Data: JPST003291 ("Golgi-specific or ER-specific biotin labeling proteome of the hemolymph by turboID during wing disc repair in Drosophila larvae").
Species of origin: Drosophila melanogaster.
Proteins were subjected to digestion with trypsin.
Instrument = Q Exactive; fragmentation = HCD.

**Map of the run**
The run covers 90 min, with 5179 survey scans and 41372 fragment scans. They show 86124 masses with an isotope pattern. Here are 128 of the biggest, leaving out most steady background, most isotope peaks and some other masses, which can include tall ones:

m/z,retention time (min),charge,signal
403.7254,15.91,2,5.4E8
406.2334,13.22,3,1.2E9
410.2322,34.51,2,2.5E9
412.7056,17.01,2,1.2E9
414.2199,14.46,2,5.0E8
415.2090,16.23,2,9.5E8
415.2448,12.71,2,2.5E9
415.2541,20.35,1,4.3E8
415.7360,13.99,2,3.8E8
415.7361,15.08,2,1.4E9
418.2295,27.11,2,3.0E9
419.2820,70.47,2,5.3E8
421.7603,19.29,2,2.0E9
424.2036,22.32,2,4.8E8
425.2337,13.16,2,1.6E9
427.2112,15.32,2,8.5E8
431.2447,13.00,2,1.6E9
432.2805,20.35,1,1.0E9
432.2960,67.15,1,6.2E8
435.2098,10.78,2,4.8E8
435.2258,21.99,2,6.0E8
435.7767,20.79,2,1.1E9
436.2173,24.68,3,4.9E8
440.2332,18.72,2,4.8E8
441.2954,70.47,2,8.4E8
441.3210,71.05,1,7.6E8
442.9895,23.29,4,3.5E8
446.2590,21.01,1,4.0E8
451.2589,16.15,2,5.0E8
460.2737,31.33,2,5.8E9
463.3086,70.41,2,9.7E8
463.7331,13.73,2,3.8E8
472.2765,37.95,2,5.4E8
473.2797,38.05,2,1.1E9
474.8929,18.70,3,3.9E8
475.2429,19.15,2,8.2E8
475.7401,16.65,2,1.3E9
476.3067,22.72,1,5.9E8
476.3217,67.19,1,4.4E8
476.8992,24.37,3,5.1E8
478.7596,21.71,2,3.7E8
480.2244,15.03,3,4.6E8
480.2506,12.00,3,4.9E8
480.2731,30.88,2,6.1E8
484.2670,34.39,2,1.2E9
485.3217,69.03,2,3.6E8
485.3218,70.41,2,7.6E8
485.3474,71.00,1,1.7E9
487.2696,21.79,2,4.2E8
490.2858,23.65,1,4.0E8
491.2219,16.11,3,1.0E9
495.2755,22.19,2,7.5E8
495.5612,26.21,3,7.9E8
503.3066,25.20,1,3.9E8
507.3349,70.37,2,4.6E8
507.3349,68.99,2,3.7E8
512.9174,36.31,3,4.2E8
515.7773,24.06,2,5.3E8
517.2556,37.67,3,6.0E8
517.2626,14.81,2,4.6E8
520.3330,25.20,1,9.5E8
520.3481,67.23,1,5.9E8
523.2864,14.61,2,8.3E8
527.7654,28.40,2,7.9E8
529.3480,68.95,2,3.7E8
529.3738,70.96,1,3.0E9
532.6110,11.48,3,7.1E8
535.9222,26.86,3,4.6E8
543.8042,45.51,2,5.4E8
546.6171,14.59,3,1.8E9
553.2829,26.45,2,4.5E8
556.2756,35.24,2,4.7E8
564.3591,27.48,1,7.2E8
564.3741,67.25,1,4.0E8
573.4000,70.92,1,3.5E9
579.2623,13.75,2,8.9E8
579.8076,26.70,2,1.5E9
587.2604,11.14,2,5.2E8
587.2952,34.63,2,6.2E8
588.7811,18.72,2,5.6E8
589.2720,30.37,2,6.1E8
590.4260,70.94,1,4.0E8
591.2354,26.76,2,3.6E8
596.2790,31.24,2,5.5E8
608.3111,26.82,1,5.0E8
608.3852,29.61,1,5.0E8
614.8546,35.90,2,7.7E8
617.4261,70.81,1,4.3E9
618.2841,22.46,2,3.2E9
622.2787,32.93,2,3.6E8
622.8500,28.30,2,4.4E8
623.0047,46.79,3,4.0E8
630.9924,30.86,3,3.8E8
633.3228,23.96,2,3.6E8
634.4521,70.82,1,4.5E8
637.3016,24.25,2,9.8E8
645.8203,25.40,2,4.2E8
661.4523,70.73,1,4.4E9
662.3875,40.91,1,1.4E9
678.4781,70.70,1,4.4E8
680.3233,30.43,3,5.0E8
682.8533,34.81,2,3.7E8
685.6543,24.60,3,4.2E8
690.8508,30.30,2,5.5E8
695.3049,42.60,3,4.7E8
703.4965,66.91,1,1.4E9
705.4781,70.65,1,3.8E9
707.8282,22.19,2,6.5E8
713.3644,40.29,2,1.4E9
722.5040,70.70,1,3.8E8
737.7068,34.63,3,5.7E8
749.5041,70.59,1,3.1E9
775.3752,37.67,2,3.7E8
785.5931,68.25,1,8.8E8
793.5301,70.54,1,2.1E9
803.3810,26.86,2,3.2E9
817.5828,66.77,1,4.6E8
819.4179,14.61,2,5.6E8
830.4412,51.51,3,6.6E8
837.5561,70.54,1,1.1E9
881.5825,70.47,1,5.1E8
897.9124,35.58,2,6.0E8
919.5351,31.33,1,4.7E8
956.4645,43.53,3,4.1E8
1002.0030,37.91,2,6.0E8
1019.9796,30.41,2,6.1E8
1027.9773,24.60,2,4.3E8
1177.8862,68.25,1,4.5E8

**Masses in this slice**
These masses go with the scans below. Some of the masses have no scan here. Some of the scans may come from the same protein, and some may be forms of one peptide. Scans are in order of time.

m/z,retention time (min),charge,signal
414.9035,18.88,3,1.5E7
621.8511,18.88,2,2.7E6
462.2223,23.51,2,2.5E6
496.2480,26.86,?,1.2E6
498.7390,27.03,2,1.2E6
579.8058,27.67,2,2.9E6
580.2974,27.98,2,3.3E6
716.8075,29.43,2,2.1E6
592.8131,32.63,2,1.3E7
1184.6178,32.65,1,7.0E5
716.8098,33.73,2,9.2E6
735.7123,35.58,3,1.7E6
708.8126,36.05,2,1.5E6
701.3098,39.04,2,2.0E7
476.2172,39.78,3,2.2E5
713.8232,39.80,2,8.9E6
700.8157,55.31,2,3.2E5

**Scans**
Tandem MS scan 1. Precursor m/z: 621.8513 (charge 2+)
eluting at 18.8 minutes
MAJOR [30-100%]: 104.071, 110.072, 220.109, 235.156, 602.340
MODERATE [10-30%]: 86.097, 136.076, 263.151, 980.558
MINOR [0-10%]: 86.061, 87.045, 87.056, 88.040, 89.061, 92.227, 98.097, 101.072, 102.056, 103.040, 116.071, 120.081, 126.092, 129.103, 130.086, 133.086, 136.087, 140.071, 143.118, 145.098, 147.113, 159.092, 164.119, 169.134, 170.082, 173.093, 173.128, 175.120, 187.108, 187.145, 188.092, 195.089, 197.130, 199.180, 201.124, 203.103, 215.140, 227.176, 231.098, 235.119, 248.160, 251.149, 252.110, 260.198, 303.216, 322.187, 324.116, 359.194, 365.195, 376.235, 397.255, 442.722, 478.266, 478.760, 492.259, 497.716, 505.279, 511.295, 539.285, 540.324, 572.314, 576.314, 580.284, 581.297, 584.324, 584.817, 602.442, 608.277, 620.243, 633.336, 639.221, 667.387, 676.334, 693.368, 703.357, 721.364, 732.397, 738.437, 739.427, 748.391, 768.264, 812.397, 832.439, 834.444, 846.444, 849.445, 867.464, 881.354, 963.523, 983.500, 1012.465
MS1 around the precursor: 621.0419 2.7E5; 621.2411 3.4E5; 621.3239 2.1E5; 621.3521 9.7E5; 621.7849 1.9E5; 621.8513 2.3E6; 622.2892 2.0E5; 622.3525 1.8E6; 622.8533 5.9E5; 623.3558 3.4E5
Rank 1: [Delta:H(2)C(2)]-VHLEAGVNHIK (85%)
Peaks accounted for: 235.156 a(2); 110.072 imm. H; 263.151 b(2); 980.558 y(9); 86.097 imm. L/I; 846.444 b(8); 129.103 y(1)-18; 376.235 b(3); 130.086 y(1)-17; 867.464 y(8); 147.113 y(1); 505.279 b(4); 492.259 b(9)(2+); 738.437 y(7); 397.255 y(3); 126.092 b(1); 667.387 y(6); 98.097 a(1); 260.198 y(2); 576.314 b(5); 102.056 imm. E; 849.445 y(8)-18; 732.397 b(7); 511.295 y(4); 87.056 imm. N; 963.523 y(9)-17; 983.500 b(9); 365.195 internal NHI; 633.336 b(6)

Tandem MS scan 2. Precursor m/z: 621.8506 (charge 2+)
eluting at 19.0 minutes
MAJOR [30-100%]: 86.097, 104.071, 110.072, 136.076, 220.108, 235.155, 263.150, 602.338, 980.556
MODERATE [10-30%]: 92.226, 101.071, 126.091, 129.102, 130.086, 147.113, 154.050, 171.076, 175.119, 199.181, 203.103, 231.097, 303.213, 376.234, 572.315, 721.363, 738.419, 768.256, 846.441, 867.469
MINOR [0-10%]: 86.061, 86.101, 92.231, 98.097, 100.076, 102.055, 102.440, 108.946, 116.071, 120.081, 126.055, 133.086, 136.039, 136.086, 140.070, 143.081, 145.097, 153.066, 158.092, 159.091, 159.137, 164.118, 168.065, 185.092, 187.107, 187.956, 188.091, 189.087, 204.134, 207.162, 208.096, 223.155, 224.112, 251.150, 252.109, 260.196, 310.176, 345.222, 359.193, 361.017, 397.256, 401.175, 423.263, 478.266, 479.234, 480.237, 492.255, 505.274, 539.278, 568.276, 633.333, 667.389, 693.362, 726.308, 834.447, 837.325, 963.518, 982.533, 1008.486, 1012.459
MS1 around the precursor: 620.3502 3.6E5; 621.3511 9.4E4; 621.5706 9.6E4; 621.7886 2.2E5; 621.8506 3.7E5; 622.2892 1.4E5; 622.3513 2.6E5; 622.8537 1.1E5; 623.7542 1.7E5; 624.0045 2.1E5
Same precursor as scan 1 and at about the same time. Recurring here: scan 1's b(9)(2+), y(1), y(2), y(3), y(6), y(7), y(8) and y(9).
Rank 1: [Delta:H(2)C(2)]-VHLEAGVNHIK (70%)
Peaks accounted for: 235.155 a(2); 110.072 imm. H; 263.150 b(2); 86.097 imm. L/I; 980.556 y(9); 147.113 y(1); 129.102 y(1)-18; 376.234 b(3); 867.469 y(8); 130.086 y(1)-17; 126.091 b(1); 846.441 b(8); 738.419 y(7); 492.255 b(9)(2+); 963.518 y(9)-17; 667.389 y(6); 397.256 y(3); 102.055 imm. E; 98.097 a(1); 633.333 b(6); 260.196 y(2); 505.274 b(4)

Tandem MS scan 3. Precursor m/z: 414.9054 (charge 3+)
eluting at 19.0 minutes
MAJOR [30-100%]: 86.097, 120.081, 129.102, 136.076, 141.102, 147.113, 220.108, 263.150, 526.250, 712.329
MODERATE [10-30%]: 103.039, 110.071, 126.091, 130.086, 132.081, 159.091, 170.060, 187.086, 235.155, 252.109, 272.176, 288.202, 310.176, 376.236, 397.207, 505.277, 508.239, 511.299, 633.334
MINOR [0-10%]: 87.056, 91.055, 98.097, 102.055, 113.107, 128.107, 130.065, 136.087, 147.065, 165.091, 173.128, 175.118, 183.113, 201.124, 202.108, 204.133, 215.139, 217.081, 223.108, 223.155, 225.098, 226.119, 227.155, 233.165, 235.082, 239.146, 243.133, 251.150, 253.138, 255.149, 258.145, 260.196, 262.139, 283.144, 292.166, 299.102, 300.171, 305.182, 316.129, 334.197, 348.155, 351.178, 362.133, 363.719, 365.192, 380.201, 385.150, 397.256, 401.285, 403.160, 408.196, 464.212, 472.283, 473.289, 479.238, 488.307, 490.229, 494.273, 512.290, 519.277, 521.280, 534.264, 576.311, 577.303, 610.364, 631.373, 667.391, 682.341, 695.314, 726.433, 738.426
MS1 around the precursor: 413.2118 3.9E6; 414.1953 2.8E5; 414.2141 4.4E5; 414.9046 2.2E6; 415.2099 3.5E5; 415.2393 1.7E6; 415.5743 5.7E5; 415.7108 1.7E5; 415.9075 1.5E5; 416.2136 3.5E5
The same neutral mass as scan 1, in a different charge state and at about the same time. The peaks in common include that scan's b(5), b(6), y(1), y(2), y(3), y(4), y(6) and y(7).
Rank 1: [Delta:H(2)C(2)]-VHLEAGVNHIK (85%)
Peaks accounted for: 86.097 imm. L/I; 147.113 y(1); 129.102 y(1)-18; 263.150 b(2); 235.155 a(2); 110.071 imm. H; 130.086 y(1)-17; 505.277 b(4); 126.091 b(1); 511.299 y(4); 376.236 b(3); 132.081 b(2)(2+); 633.334 b(6); 102.055 imm. E; 260.196 y(2); 365.192 internal NHI; 494.273 y(4)-17; 576.311 b(5); 397.256 y(3); 98.097 a(1); 738.426 y(7); 667.391 y(6); 253.138 b(4)(2+); 87.056 imm. N; 610.364 y(5); 408.196 internal GVNH; 334.197 y(6)(2+); 351.178 internal VNH

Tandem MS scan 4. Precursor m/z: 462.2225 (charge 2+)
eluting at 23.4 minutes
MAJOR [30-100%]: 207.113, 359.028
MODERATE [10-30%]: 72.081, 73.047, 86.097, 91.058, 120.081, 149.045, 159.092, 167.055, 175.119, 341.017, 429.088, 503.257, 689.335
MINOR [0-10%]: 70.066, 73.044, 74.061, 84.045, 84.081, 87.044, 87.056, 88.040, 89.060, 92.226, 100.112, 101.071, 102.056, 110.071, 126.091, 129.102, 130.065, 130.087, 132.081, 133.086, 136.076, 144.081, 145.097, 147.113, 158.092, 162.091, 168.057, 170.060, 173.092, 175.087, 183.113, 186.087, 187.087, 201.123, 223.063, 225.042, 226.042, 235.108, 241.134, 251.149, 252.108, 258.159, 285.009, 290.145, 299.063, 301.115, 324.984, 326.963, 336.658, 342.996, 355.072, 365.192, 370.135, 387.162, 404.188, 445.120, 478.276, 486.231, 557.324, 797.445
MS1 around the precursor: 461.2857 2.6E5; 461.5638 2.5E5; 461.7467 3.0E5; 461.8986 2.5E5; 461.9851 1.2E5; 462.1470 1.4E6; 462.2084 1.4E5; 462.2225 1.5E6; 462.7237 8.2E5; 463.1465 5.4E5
Rank 1: SFWVNDR (98%)
Peaks accounted for: 207.113 a(2); 159.092 imm. W; 120.081 imm. F; 689.335 y(5); 503.257 y(4); 72.081 imm. V; 175.119 y(1); 404.188 y(3); 336.658 y(5)-17(2+); 87.056 imm. N; 387.162 y(3)-17; 235.108 b(2); 158.092 y(1)-17; 88.040 imm. D; 290.145 y(2); 486.231 y(4)-17

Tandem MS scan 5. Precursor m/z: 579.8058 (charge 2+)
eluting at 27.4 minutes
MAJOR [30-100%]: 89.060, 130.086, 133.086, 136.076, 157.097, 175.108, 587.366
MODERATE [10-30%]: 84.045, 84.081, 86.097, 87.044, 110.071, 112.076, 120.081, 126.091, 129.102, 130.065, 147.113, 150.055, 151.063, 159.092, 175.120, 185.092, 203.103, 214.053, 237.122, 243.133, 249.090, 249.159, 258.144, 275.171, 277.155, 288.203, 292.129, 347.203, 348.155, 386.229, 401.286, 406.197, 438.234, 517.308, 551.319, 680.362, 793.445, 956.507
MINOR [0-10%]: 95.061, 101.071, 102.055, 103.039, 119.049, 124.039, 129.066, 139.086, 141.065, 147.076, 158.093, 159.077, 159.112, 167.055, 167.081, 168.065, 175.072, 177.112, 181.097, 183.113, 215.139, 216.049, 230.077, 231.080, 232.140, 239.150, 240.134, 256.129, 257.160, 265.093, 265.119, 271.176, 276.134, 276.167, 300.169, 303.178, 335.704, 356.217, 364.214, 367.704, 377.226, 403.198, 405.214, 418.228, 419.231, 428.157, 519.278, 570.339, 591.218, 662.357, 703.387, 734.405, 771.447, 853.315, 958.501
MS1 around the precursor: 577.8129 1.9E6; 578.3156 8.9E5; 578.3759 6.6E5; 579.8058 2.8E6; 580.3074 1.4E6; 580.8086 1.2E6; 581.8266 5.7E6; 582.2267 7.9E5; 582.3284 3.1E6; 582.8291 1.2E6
Rank 1: TTYLELYQK (99%)
Peaks accounted for: 136.076 imm. Y; 130.086 y(1)-17; 175.108 a(2); 185.092 b(2)-18; 86.097 imm. L/I; 84.081 imm. K-17; 203.103 b(2); 438.234 y(3); 680.362 y(5); 258.144 y(2)-17; 793.445 y(6); 84.045 imm. E-18; 551.319 y(4); 129.102 y(1)-18; 406.197 internal YLE; 275.171 y(2); 956.507 y(7); 348.155 b(3)-18; 147.113 y(1); 257.160 y(2)-18; 101.071 imm. Q; 519.278 internal YLEL; 356.217 internal LEL; 102.055 imm. E; 662.357 y(5)-18; 405.214 internal LYQ

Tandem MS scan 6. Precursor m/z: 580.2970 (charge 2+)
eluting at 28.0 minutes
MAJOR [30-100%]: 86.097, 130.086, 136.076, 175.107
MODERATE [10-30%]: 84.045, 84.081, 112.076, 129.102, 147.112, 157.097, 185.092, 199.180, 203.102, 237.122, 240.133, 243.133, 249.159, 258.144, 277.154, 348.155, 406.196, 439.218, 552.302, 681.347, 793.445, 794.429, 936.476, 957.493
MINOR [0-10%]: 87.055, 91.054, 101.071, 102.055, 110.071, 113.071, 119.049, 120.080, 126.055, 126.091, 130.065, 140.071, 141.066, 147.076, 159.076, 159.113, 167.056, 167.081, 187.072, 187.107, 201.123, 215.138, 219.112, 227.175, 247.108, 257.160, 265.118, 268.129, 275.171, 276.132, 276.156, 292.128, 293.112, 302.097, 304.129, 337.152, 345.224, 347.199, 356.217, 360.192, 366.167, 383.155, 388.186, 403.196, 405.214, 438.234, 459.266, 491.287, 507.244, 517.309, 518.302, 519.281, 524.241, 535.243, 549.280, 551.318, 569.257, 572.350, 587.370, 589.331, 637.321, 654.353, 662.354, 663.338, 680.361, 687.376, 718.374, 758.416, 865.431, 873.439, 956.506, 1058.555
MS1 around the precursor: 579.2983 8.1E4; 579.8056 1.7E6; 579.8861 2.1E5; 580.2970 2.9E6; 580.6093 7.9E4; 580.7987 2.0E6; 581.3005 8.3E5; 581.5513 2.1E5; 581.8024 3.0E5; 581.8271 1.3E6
Relative to scan 5, the neutral mass is about 0.98 Da heavier. Recurring here: scan 5's b(2) and y(1). Moved by the same mass: scan 5's y(2) to 276.156, y(3) to 439.218, y(4) to 552.302, y(5) to 681.347, y(6) to 794.429.
Rank 1: TTYLELYQ[Deamidated]K (60%)
Peaks accounted for: 136.076 imm. Y; 130.086 y(1)-17; 175.107 a(2); 86.097 imm. L/I; 203.102 b(2); 794.429 y(6); 249.159 internal YL-28; 957.493 y(7); 406.196 internal YLE; 681.347 y(5); 277.154 internal YL; 185.092 b(2)-18; 439.218 y(3); 147.112 y(1); 237.122 internal TY-28; 243.133 internal LE; 84.081 imm. K-17; 258.144 y(2)-18; 348.155 b(3)-18; 129.102 y(1)-18; 552.302 y(4); 84.045 imm. E-18; 356.217 internal LEL; 276.156 y(2); 519.281 internal YLEL; 265.118 internal TY; 215.138 internal LE-28; 663.338 y(5)-18; 293.112 internal YQ[Deamidated]; 102.055 imm. E; 388.186 internal YLE-18; 535.243 internal ELYQ[Deamidated]; 507.244 internal TYLE; 366.167 b(3); 247.108 internal TY-18

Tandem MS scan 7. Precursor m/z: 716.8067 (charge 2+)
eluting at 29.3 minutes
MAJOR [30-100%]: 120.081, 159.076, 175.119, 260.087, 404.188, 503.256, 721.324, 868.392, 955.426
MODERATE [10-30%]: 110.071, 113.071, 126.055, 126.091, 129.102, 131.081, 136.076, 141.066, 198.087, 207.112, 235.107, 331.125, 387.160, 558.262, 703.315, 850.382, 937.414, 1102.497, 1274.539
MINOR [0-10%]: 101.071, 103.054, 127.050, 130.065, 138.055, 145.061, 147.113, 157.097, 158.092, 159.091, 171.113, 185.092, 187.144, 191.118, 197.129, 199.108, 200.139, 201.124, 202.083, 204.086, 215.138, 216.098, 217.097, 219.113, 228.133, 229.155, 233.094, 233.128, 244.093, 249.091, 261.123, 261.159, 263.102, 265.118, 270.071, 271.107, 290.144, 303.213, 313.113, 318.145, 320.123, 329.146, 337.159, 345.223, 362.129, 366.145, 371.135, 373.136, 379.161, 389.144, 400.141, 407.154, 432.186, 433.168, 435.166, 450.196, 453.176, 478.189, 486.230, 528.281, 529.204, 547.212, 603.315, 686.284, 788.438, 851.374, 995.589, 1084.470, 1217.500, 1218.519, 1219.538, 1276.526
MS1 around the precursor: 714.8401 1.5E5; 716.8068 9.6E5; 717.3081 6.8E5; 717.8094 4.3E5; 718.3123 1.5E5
Compared with scan 4, the neutral mass is about 509.17 Da heavier. Shared peaks include that scan's y(1), y(2), y(3) and y(4).
Rank 1: ASGDFSFW[Dioxidation]VNDR (90%)
Peaks accounted for: 120.081 imm. F; 503.256 y(4); 955.426 y(7); 175.119 y(1); 868.392 y(6); 721.324 y(5); 404.188 y(3); 260.087 internal SGD; 159.076 b(2); 1102.497 y(8); 331.125 b(4); 703.315 y(5)-18; 131.081 a(2); 235.107 internal FS; 198.087 b(3)-18; 937.414 y(7)-18; 141.066 b(2)-18; 850.382 y(6)-18; 1274.539 y(10); 387.160 y(3)-17; 207.112 internal FS-28; 290.144 y(2); 407.154 internal SGDF; 851.374 y(6)-17; 450.196 a(5); 217.097 internal FS-18; 145.061 internal SG; 486.230 y(4)-17; 313.113 b(4)-18; 320.123 internal GDF; 432.186 internal W[Dioxidation]VN; 216.098 b(3); 158.092 y(1)-17; 159.091 imm. W; 127.050 internal SG-18; 547.212 b(6)-18; 318.145 internal W[Dioxidation]V; 478.189 b(5); 435.166 internal SFW[Dioxidation]-18; 366.145 internal FW[Dioxidation]; 453.176 internal SFW[Dioxidation]; 263.102 internal DF; 329.146 internal VND

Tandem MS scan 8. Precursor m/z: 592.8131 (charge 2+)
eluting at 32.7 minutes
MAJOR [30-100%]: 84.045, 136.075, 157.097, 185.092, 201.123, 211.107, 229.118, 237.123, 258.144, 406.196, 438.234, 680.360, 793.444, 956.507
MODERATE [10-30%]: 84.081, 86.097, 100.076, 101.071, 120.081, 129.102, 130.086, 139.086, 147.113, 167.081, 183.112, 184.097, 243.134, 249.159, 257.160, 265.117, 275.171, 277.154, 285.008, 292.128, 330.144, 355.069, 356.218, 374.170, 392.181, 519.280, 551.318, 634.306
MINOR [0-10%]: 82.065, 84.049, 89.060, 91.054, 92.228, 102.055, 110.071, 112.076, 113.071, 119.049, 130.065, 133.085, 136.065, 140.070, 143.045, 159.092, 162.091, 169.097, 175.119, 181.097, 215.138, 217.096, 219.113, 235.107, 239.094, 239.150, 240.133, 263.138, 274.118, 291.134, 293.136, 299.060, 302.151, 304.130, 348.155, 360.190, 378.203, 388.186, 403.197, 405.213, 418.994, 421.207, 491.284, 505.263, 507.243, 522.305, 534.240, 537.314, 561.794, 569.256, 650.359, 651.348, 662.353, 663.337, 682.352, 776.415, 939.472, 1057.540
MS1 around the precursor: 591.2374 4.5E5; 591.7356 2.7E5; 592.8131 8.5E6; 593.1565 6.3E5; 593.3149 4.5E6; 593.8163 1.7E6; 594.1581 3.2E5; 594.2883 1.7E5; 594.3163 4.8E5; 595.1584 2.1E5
Relative to scan 5, the neutral mass is about 26.01 Da heavier. Recurring here: scan 5's y(1), y(2), y(3), y(4), y(5), y(6) and y(7). Shifted by that mass: scan 5's b(2) to 229.118.
Rank 1: [Delta:H(2)C(2)]-TTYLELYQK (90%)
Peaks accounted for: 136.075 imm. Y; 201.123 a(2); 793.444 y(6); 229.118 b(2); 237.123 internal TY-28; 211.107 b(2)-18; 438.234 y(3); 84.045 imm. E-18; 956.507 y(7); 258.144 y(2)-17; 406.196 internal YLE; 680.360 y(5); 551.318 y(4); 275.171 y(2); 86.097 imm. L/I; 249.159 internal YL-28; 84.081 imm. K-17; 147.113 y(1); 129.102 y(1)-18; 257.160 y(2)-18; 243.134 internal LE; 100.076 a(1); 292.128 internal YQ; 277.154 internal YL; 130.086 y(1)-17; 374.170 b(3)-18; 519.280 internal YLEL; 392.181 b(3); 356.218 internal LEL; 101.071 imm. Q; 265.117 internal TY; 634.306 b(5); 215.138 internal LE-28; 662.353 y(5)-18; 405.213 internal LYQ; 663.337 y(5)-17; 505.263 b(4); 388.186 internal YLE-18; 360.190 internal TYL-18; 102.055 imm. E; 776.415 y(6)-17; 378.203 internal TYL; 421.207 y(3)-17; 507.243 internal TYLE; 939.472 y(7)-17

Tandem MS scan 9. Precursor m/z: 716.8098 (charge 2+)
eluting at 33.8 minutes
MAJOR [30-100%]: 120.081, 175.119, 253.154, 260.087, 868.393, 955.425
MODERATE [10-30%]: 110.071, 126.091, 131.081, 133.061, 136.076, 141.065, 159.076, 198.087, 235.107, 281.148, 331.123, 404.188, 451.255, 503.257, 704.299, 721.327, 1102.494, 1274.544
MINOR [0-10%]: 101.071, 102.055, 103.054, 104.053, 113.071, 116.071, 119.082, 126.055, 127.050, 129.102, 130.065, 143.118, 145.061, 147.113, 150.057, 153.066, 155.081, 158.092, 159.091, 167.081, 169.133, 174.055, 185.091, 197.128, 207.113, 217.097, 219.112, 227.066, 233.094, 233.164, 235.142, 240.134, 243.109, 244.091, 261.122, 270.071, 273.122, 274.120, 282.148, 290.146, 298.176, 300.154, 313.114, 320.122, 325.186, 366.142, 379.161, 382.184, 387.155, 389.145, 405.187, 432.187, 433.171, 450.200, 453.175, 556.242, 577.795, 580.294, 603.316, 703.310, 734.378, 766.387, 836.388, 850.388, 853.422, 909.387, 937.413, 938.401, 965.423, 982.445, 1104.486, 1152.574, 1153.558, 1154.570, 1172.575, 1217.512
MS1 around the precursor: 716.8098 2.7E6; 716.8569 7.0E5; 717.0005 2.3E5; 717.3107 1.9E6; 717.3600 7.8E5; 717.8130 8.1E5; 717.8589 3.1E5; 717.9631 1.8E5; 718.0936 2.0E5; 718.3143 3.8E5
The same precursor as scan 7, but 4 min later. Shared peaks include scan 7's y(2), y(3), y(4), y(5), y(6), y(7), y(8) and y(10).
Rank 1: ASGDFSFW[Dioxidation]VNDR (90%)
Peaks accounted for: 120.081 imm. F; 955.425 y(7); 175.119 y(1); 868.393 y(6); 260.087 internal SGD; 1102.494 y(8); 503.257 y(4); 704.299 y(5)-17; 159.076 b(2); 721.327 y(5); 404.188 y(3); 131.081 a(2); 331.123 b(4); 198.087 b(3)-18; 235.107 internal FS; 1274.544 y(10); 141.065 b(2)-18; 207.113 internal FS-28; 1217.512 y(9); 290.146 y(2); 937.413 y(7)-18; 145.061 internal SG; 159.091 imm. W; 703.310 y(5)-18; 453.175 internal SFW[Dioxidation]; 158.092 y(1)-17; 938.401 y(7)-17; 217.097 internal FS-18; 432.187 internal W[Dioxidation]VN; 313.114 b(4)-18; 273.122 y(2)-17; 366.142 internal FW[Dioxidation]; 127.050 internal SG-18; 850.388 y(6)-18; 320.122 internal GDF

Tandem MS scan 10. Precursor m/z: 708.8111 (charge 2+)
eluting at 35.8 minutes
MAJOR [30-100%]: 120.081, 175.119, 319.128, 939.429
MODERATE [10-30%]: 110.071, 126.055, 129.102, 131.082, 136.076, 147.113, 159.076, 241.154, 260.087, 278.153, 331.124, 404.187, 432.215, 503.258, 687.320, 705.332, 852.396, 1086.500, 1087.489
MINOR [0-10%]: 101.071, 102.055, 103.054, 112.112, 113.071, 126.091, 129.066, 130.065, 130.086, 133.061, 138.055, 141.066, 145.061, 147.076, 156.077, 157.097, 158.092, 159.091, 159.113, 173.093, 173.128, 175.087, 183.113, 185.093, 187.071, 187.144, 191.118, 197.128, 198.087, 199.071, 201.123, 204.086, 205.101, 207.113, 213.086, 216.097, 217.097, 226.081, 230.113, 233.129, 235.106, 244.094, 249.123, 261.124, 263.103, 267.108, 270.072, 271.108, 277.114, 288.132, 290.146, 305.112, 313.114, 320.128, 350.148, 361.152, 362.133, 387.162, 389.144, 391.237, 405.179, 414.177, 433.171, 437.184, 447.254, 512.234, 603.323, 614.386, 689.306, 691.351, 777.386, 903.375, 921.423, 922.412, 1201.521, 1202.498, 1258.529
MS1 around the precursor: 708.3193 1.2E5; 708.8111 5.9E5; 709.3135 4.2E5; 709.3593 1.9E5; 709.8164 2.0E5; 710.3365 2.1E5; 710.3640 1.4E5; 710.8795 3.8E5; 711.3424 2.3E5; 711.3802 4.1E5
Against scan 7, this peptide measures about 15.99 Da lighter. Shared peaks include scan 7's b(2), b(3), b(4), y(1), y(2), y(3) and y(4). Moved by the same mass: scan 7's y(5) to 705.332, y(6) to 852.396, y(7) to 939.429, y(8) to 1086.500.
Rank 1: ASGDFSFW[Oxidation]VNDR (90%)
Peaks accounted for: 120.081 imm. F; 175.119 y(1); 939.429 y(7); 705.332 y(5); 852.396 y(6); 687.320 y(5)-18; 260.087 internal SGD; 503.258 y(4); 159.076 b(2); 331.124 b(4); 1086.500 y(8); 404.187 y(3); 131.082 a(2); 290.146 y(2); 235.106 internal FS; 198.087 b(3)-18; 159.091 imm. W; 141.066 b(2)-18; 217.097 internal FS-18; 207.113 internal FS-28; 387.162 y(3)-17; 145.061 internal SG; 158.092 y(1)-17; 921.423 y(7)-18; 263.103 internal DF; 216.097 b(3); 350.148 internal FW[Oxidation]; 1201.521 y(9); 922.412 y(7)-17; 313.114 b(4)-18; 437.184 internal SFW[Oxidation]

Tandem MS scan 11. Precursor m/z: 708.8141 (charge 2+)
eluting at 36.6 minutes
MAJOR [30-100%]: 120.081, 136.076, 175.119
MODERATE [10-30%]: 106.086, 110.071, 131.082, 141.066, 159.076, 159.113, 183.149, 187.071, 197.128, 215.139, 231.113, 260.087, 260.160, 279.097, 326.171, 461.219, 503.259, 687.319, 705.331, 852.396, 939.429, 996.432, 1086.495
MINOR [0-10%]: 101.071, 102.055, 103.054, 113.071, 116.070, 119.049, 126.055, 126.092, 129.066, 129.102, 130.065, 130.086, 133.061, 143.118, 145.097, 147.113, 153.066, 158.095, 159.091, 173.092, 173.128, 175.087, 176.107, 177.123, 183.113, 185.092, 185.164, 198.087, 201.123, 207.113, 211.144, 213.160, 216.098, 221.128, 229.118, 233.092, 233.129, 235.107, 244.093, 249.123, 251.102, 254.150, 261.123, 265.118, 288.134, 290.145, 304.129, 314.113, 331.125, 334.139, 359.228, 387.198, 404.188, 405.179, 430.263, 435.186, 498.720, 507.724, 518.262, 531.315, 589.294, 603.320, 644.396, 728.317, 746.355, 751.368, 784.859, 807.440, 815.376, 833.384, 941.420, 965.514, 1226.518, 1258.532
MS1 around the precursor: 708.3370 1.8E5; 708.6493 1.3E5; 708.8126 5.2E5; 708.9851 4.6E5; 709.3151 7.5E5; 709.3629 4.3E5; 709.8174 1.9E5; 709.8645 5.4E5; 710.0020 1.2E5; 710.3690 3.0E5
Same precursor as scan 10. Shared peaks include scan 10's y(1), y(2), y(3), y(4), y(5), y(6), y(7) and y(8).
Rank 1: ASGDFSFW[Oxidation]VNDR (90%)
Peaks accounted for: 120.081 imm. F; 175.119 y(1); 159.076 b(2); 939.429 y(7); 687.319 y(5)-18; 852.396 y(6); 705.331 y(5); 141.066 b(2)-18; 503.259 y(4); 260.087 internal SGD; 1086.495 y(8); 131.082 a(2); 404.188 y(3); 331.125 b(4); 198.087 b(3)-18; 159.091 imm. W; 158.095 y(1)-17; 290.145 y(2); 216.098 b(3)

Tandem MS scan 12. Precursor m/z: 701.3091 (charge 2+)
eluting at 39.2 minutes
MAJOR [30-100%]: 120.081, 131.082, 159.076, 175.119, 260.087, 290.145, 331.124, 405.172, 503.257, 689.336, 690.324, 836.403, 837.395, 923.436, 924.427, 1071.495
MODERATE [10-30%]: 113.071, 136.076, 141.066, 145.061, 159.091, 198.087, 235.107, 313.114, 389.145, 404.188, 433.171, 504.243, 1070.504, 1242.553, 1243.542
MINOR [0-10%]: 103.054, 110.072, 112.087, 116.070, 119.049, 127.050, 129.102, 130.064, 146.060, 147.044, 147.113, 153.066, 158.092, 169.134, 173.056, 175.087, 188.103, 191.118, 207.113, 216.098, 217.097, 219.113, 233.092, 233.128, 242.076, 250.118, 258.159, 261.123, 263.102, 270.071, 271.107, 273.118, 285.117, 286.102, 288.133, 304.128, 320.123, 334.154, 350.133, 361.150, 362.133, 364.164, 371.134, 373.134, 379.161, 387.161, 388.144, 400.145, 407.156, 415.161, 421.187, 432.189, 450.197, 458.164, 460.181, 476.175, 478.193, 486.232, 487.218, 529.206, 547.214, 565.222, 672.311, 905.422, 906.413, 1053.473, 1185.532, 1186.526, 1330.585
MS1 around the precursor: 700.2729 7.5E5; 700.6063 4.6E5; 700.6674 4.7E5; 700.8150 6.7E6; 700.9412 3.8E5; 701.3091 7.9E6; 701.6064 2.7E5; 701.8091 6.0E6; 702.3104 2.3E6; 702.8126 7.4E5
Relative to scan 10, this peptide measures about 15.00 Da lighter. The peaks in common include that scan's b(2), b(3), b(4), y(1) and y(2). Moved by the same mass: scan 10's y(5) to 690.324, y(6) to 837.395, y(7) to 924.427, y(8) to 1071.495, y(9) to 1186.526.
Rank 1: ASGDFSFWVN[Deamidated]DR (95%)
Peaks accounted for: 120.081 imm. F; 290.145 y(2); 175.119 y(1); 924.427 y(7); 690.324 y(5); 260.087 internal SGD; 837.395 y(6); 159.076 b(2); 405.172 y(3); 131.082 a(2); 331.124 b(4); 1071.495 y(8); 504.243 y(4); 235.107 internal FS; 159.091 imm. W; 198.087 b(3)-18; 1243.542 y(10); 141.066 b(2)-18; 145.061 internal SG; 313.114 b(4)-18; 387.161 y(3)-18; 217.097 internal FS-18; 407.156 internal SGDF; 450.197 a(5); 207.113 internal FS-28; 334.154 internal FW; 1186.526 y(9); 421.187 internal SFW; 273.118 y(2)-17; 320.123 internal GDF; 158.092 y(1)-17; 460.181 b(5)-18; 263.102 internal DF; 906.413 y(7)-18; 547.214 b(6)-18; 173.056 internal GD; 388.144 y(3)-17; 216.098 b(3); 478.193 b(5); 127.050 internal SG-18; 1330.585 y(11); 242.076 internal SGD-18; 486.232 y(4)-18; 565.222 b(6); 487.218 y(4)-17; 1053.473 y(8)-18; 672.311 y(5)-18; 112.087 imm. R-17; 188.103 a(3); 350.133 internal DFS

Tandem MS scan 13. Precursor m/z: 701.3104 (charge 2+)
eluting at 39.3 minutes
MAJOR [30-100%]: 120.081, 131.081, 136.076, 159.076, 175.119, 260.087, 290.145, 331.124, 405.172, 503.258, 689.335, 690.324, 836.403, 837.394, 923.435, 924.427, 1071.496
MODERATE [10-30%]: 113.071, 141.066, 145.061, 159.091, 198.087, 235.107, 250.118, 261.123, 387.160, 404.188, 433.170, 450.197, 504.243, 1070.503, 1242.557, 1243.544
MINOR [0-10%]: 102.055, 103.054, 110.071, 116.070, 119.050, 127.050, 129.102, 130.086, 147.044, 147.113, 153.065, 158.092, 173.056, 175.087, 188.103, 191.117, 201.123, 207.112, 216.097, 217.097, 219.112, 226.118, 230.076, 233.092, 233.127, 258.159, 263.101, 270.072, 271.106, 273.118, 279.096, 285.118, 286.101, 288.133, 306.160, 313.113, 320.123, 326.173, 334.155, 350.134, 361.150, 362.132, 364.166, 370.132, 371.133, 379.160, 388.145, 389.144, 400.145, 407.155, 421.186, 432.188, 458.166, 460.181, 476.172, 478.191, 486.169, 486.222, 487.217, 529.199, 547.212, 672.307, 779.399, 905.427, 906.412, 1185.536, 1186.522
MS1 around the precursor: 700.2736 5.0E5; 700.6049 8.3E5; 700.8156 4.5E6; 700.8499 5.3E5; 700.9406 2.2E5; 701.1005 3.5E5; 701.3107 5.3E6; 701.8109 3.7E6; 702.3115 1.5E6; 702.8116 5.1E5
The same precursor as scan 12 and at about the same time. Shared peaks include that scan's y(3), y(4), y(5), y(6), y(7), y(8), y(9) and y(10).
Rank 1: ASGDFSFWVN[Deamidated]DR (75%) or ASGDFSFWVNDR via the M+1 peak (25%)
Fragments explained for the leading candidate: 120.081 imm. F; 290.145 y(2); 175.119 y(1); 924.427 y(7); 690.324 y(5); 260.087 internal SGD; 837.394 y(6); 159.076 b(2); 1071.496 y(8); 331.124 b(4); 405.172 y(3); 131.081 a(2); 504.243 y(4); 198.087 b(3)-18; 235.107 internal FS; 159.091 imm. W; 141.066 b(2)-18; 1243.544 y(10); 387.160 y(3)-18; 145.061 internal SG; 450.197 a(5); 313.113 b(4)-18; 207.112 internal FS-28; 1186.522 y(9); 407.155 internal SGDF; 217.097 internal FS-18; 421.186 internal SFW; 158.092 y(1)-17; 273.118 y(2)-17; 388.145 y(3)-17; 320.123 internal GDF; 334.155 internal FW; 547.212 b(6)-18; 906.412 y(7)-18; 478.191 b(5); 263.101 internal DF; 460.181 b(5)-18; 127.050 internal SG-18; 216.097 b(3); 188.103 a(3); 173.056 internal GD; 350.134 internal DFS; 306.160 internal FW-28; 672.307 y(5)-18; 486.222 y(4)-18; 487.217 y(4)-17

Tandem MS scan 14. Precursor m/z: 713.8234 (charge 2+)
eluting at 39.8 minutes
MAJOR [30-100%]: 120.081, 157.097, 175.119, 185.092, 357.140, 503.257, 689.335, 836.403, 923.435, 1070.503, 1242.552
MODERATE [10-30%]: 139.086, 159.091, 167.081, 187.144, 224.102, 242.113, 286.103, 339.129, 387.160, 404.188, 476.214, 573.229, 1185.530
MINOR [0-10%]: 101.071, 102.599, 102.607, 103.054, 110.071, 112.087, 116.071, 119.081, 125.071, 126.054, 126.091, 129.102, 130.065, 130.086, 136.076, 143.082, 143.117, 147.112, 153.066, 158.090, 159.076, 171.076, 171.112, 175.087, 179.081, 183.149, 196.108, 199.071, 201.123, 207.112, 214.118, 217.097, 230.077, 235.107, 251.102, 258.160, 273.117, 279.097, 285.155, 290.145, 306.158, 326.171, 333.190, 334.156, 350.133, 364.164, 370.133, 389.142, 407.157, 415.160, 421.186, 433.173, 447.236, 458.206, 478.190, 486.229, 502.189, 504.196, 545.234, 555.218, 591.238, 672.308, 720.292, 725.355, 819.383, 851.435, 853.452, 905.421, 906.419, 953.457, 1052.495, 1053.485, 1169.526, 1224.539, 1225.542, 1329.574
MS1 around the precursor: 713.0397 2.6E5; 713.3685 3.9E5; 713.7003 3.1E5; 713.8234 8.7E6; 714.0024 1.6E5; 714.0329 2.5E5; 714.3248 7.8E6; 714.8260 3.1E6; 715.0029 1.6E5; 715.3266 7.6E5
Relative to scan 7, the neutral mass is about 5.97 Da lighter. Shared peaks include that scan's y(1), y(2), y(3) and y(4).
Rank 1: [Delta:H(2)C(2)]-ASGDFSFWVNDR (85%)
Peaks accounted for: 357.140 b(4); 157.097 a(2); 923.435 y(7); 175.119 y(1); 689.335 y(5); 185.092 b(2); 836.403 y(6); 1070.503 y(8); 120.081 imm. F; 1242.552 y(10); 503.257 y(4); 404.188 y(3); 224.102 b(3)-18; 573.229 b(6)-18; 339.129 b(4)-18; 167.081 b(2)-18; 159.091 imm. W; 387.160 y(3)-17; 242.113 b(3); 1185.530 y(9); 235.107 internal FS; 290.145 y(2); 591.238 b(6); 421.186 internal SFW; 207.112 internal FS-28; 672.308 y(5)-17; 334.156 internal FW; 720.292 b(7)-18; 273.117 y(2)-17; 1225.542 y(10)-18 isotope; 1224.539 y(10)-18; 214.118 a(3); 1053.485 y(8)-17; 905.421 y(7)-18; 1052.495 y(8)-18; 486.229 y(4)-17; 230.077 internal ND; 1329.574 y(11); 350.133 internal DFS; 112.087 imm. R-17; 306.158 internal FW-28; 158.090 y(1)-17; 407.157 internal SGDF; 217.097 internal FS-18; 819.383 y(6)-17

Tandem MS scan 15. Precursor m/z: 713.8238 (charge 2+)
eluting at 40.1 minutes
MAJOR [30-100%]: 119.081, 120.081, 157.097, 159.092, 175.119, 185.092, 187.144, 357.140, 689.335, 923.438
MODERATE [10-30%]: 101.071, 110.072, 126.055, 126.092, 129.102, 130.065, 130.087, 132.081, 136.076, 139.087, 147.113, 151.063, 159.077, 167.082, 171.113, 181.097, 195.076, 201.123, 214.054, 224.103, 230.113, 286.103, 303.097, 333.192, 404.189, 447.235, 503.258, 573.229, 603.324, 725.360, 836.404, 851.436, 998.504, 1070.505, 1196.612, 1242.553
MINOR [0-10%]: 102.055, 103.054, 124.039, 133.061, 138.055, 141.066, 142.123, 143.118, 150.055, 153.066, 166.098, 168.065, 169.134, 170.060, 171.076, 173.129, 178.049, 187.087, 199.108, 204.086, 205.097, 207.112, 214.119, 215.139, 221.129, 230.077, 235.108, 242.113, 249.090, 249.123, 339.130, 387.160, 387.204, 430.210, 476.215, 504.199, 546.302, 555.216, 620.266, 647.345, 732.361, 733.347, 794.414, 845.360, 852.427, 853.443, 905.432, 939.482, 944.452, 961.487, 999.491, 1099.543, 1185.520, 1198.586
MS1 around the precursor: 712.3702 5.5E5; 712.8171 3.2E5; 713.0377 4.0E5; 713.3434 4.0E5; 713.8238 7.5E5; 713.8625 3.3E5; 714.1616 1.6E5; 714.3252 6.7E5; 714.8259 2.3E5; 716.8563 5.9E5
The same precursor as scan 14 and at about the same time. The peaks in common include scan 14's y(1), y(3), y(4), y(5), y(6), y(7), y(8) and y(10).
Rank 1: [Delta:H(2)C(2)]-ASGDFSFWVNDR (80%)
Peaks accounted for: 120.081 imm. F; 357.140 b(4); 159.092 imm. W; 157.097 a(2); 923.438 y(7); 175.119 y(1); 185.092 b(2); 689.335 y(5); 836.404 y(6); 1242.553 y(10); 1070.505 y(8); 503.258 y(4); 404.189 y(3); 224.103 b(3)-18; 167.082 b(2)-18; 573.229 b(6)-18; 339.130 b(4)-18; 235.108 internal FS; 242.113 b(3); 214.119 a(3); 207.112 internal FS-28; 230.077 internal ND; 905.432 y(7)-18; 387.160 y(3)-17

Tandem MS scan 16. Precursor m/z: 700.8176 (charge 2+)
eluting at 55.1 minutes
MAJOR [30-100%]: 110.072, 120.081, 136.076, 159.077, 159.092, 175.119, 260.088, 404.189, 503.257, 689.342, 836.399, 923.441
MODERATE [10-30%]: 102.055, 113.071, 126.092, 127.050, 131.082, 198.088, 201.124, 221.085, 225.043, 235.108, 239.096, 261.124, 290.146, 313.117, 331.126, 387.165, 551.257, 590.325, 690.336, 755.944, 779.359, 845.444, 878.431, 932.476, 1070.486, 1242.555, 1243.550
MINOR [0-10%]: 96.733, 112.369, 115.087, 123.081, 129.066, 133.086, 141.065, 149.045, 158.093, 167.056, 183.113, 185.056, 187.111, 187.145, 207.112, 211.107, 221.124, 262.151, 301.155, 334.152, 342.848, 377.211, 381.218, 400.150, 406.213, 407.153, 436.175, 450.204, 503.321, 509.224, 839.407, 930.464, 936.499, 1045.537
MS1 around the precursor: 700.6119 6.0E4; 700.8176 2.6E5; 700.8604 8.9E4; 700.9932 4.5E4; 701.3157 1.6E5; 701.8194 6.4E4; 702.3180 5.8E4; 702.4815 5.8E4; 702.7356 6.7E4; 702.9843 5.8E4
Relative to scan 12, the neutral mass is about 0.98 Da lighter. The peaks in common include that scan's b(2), b(4), y(1) and y(2). Moved by the same mass: scan 12's y(3) to 404.189, y(4) to 503.257, y(5) to 689.342, y(6) to 836.399, y(7) to 923.441.
Rank 1: ASGDFSFWVNDR (99%)
Peaks accounted for: 120.081 imm. F; 923.441 y(7); 689.342 y(5); 175.119 y(1); 836.399 y(6); 503.257 y(4); 404.189 y(3); 260.088 internal SGD; 159.092 imm. W; 159.077 b(2); 131.082 a(2); 198.088 b(3)-18; 331.126 b(4); 1243.550 y(10) isotope; 1242.555 y(10); 387.165 y(3)-17; 235.108 internal FS; 290.146 y(2); 313.117 b(4)-18; 158.093 y(1)-17; 141.065 b(2)-18; 207.112 internal FS-28

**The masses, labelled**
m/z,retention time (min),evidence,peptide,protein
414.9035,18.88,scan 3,[Delta:H(2)C(2)]-VHLEAGVNHIK,Lsp2
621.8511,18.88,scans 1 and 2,[Delta:H(2)C(2)]-VHLEAGVNHIK,Lsp2
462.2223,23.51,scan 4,SFWVNDR,Lsp2
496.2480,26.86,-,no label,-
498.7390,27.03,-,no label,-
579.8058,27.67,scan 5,TTYLELYQK,Lsp2
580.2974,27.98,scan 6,TTYLELYQ[Deamidated]K (uncertain),"Lsp2, if the peptide is right"
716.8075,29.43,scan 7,ASGDFSFW[Dioxidation]VNDR,Lsp2
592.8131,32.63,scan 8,[Delta:H(2)C(2)]-TTYLELYQK,Lsp2
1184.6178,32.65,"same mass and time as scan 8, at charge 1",[Delta:H(2)C(2)]-TTYLELYQK,Lsp2
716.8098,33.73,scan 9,ASGDFSFW[Dioxidation]VNDR,Lsp2
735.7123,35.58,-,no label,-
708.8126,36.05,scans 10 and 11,ASGDFSFW[Oxidation]VNDR,Lsp2
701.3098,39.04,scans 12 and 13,ASGDFSFWVN[Deamidated]DR,Lsp2
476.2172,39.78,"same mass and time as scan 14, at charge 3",[Delta:H(2)C(2)]-ASGDFSFWVNDR,Lsp2
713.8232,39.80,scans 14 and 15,[Delta:H(2)C(2)]-ASGDFSFWVNDR,Lsp2
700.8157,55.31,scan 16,ASGDFSFWVNDR,Lsp2

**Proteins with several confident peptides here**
- Scans 1, 3, 4, 5, 7, 8, 9, 10, 11, 12, 13, 14 and 16: 4 peptides of Larval serum protein 2 (Lsp2, Q24388). These scans cover residues 555-565 and 567-587 of its 701 residues. Scans 2, 6 and 15 may belong here too.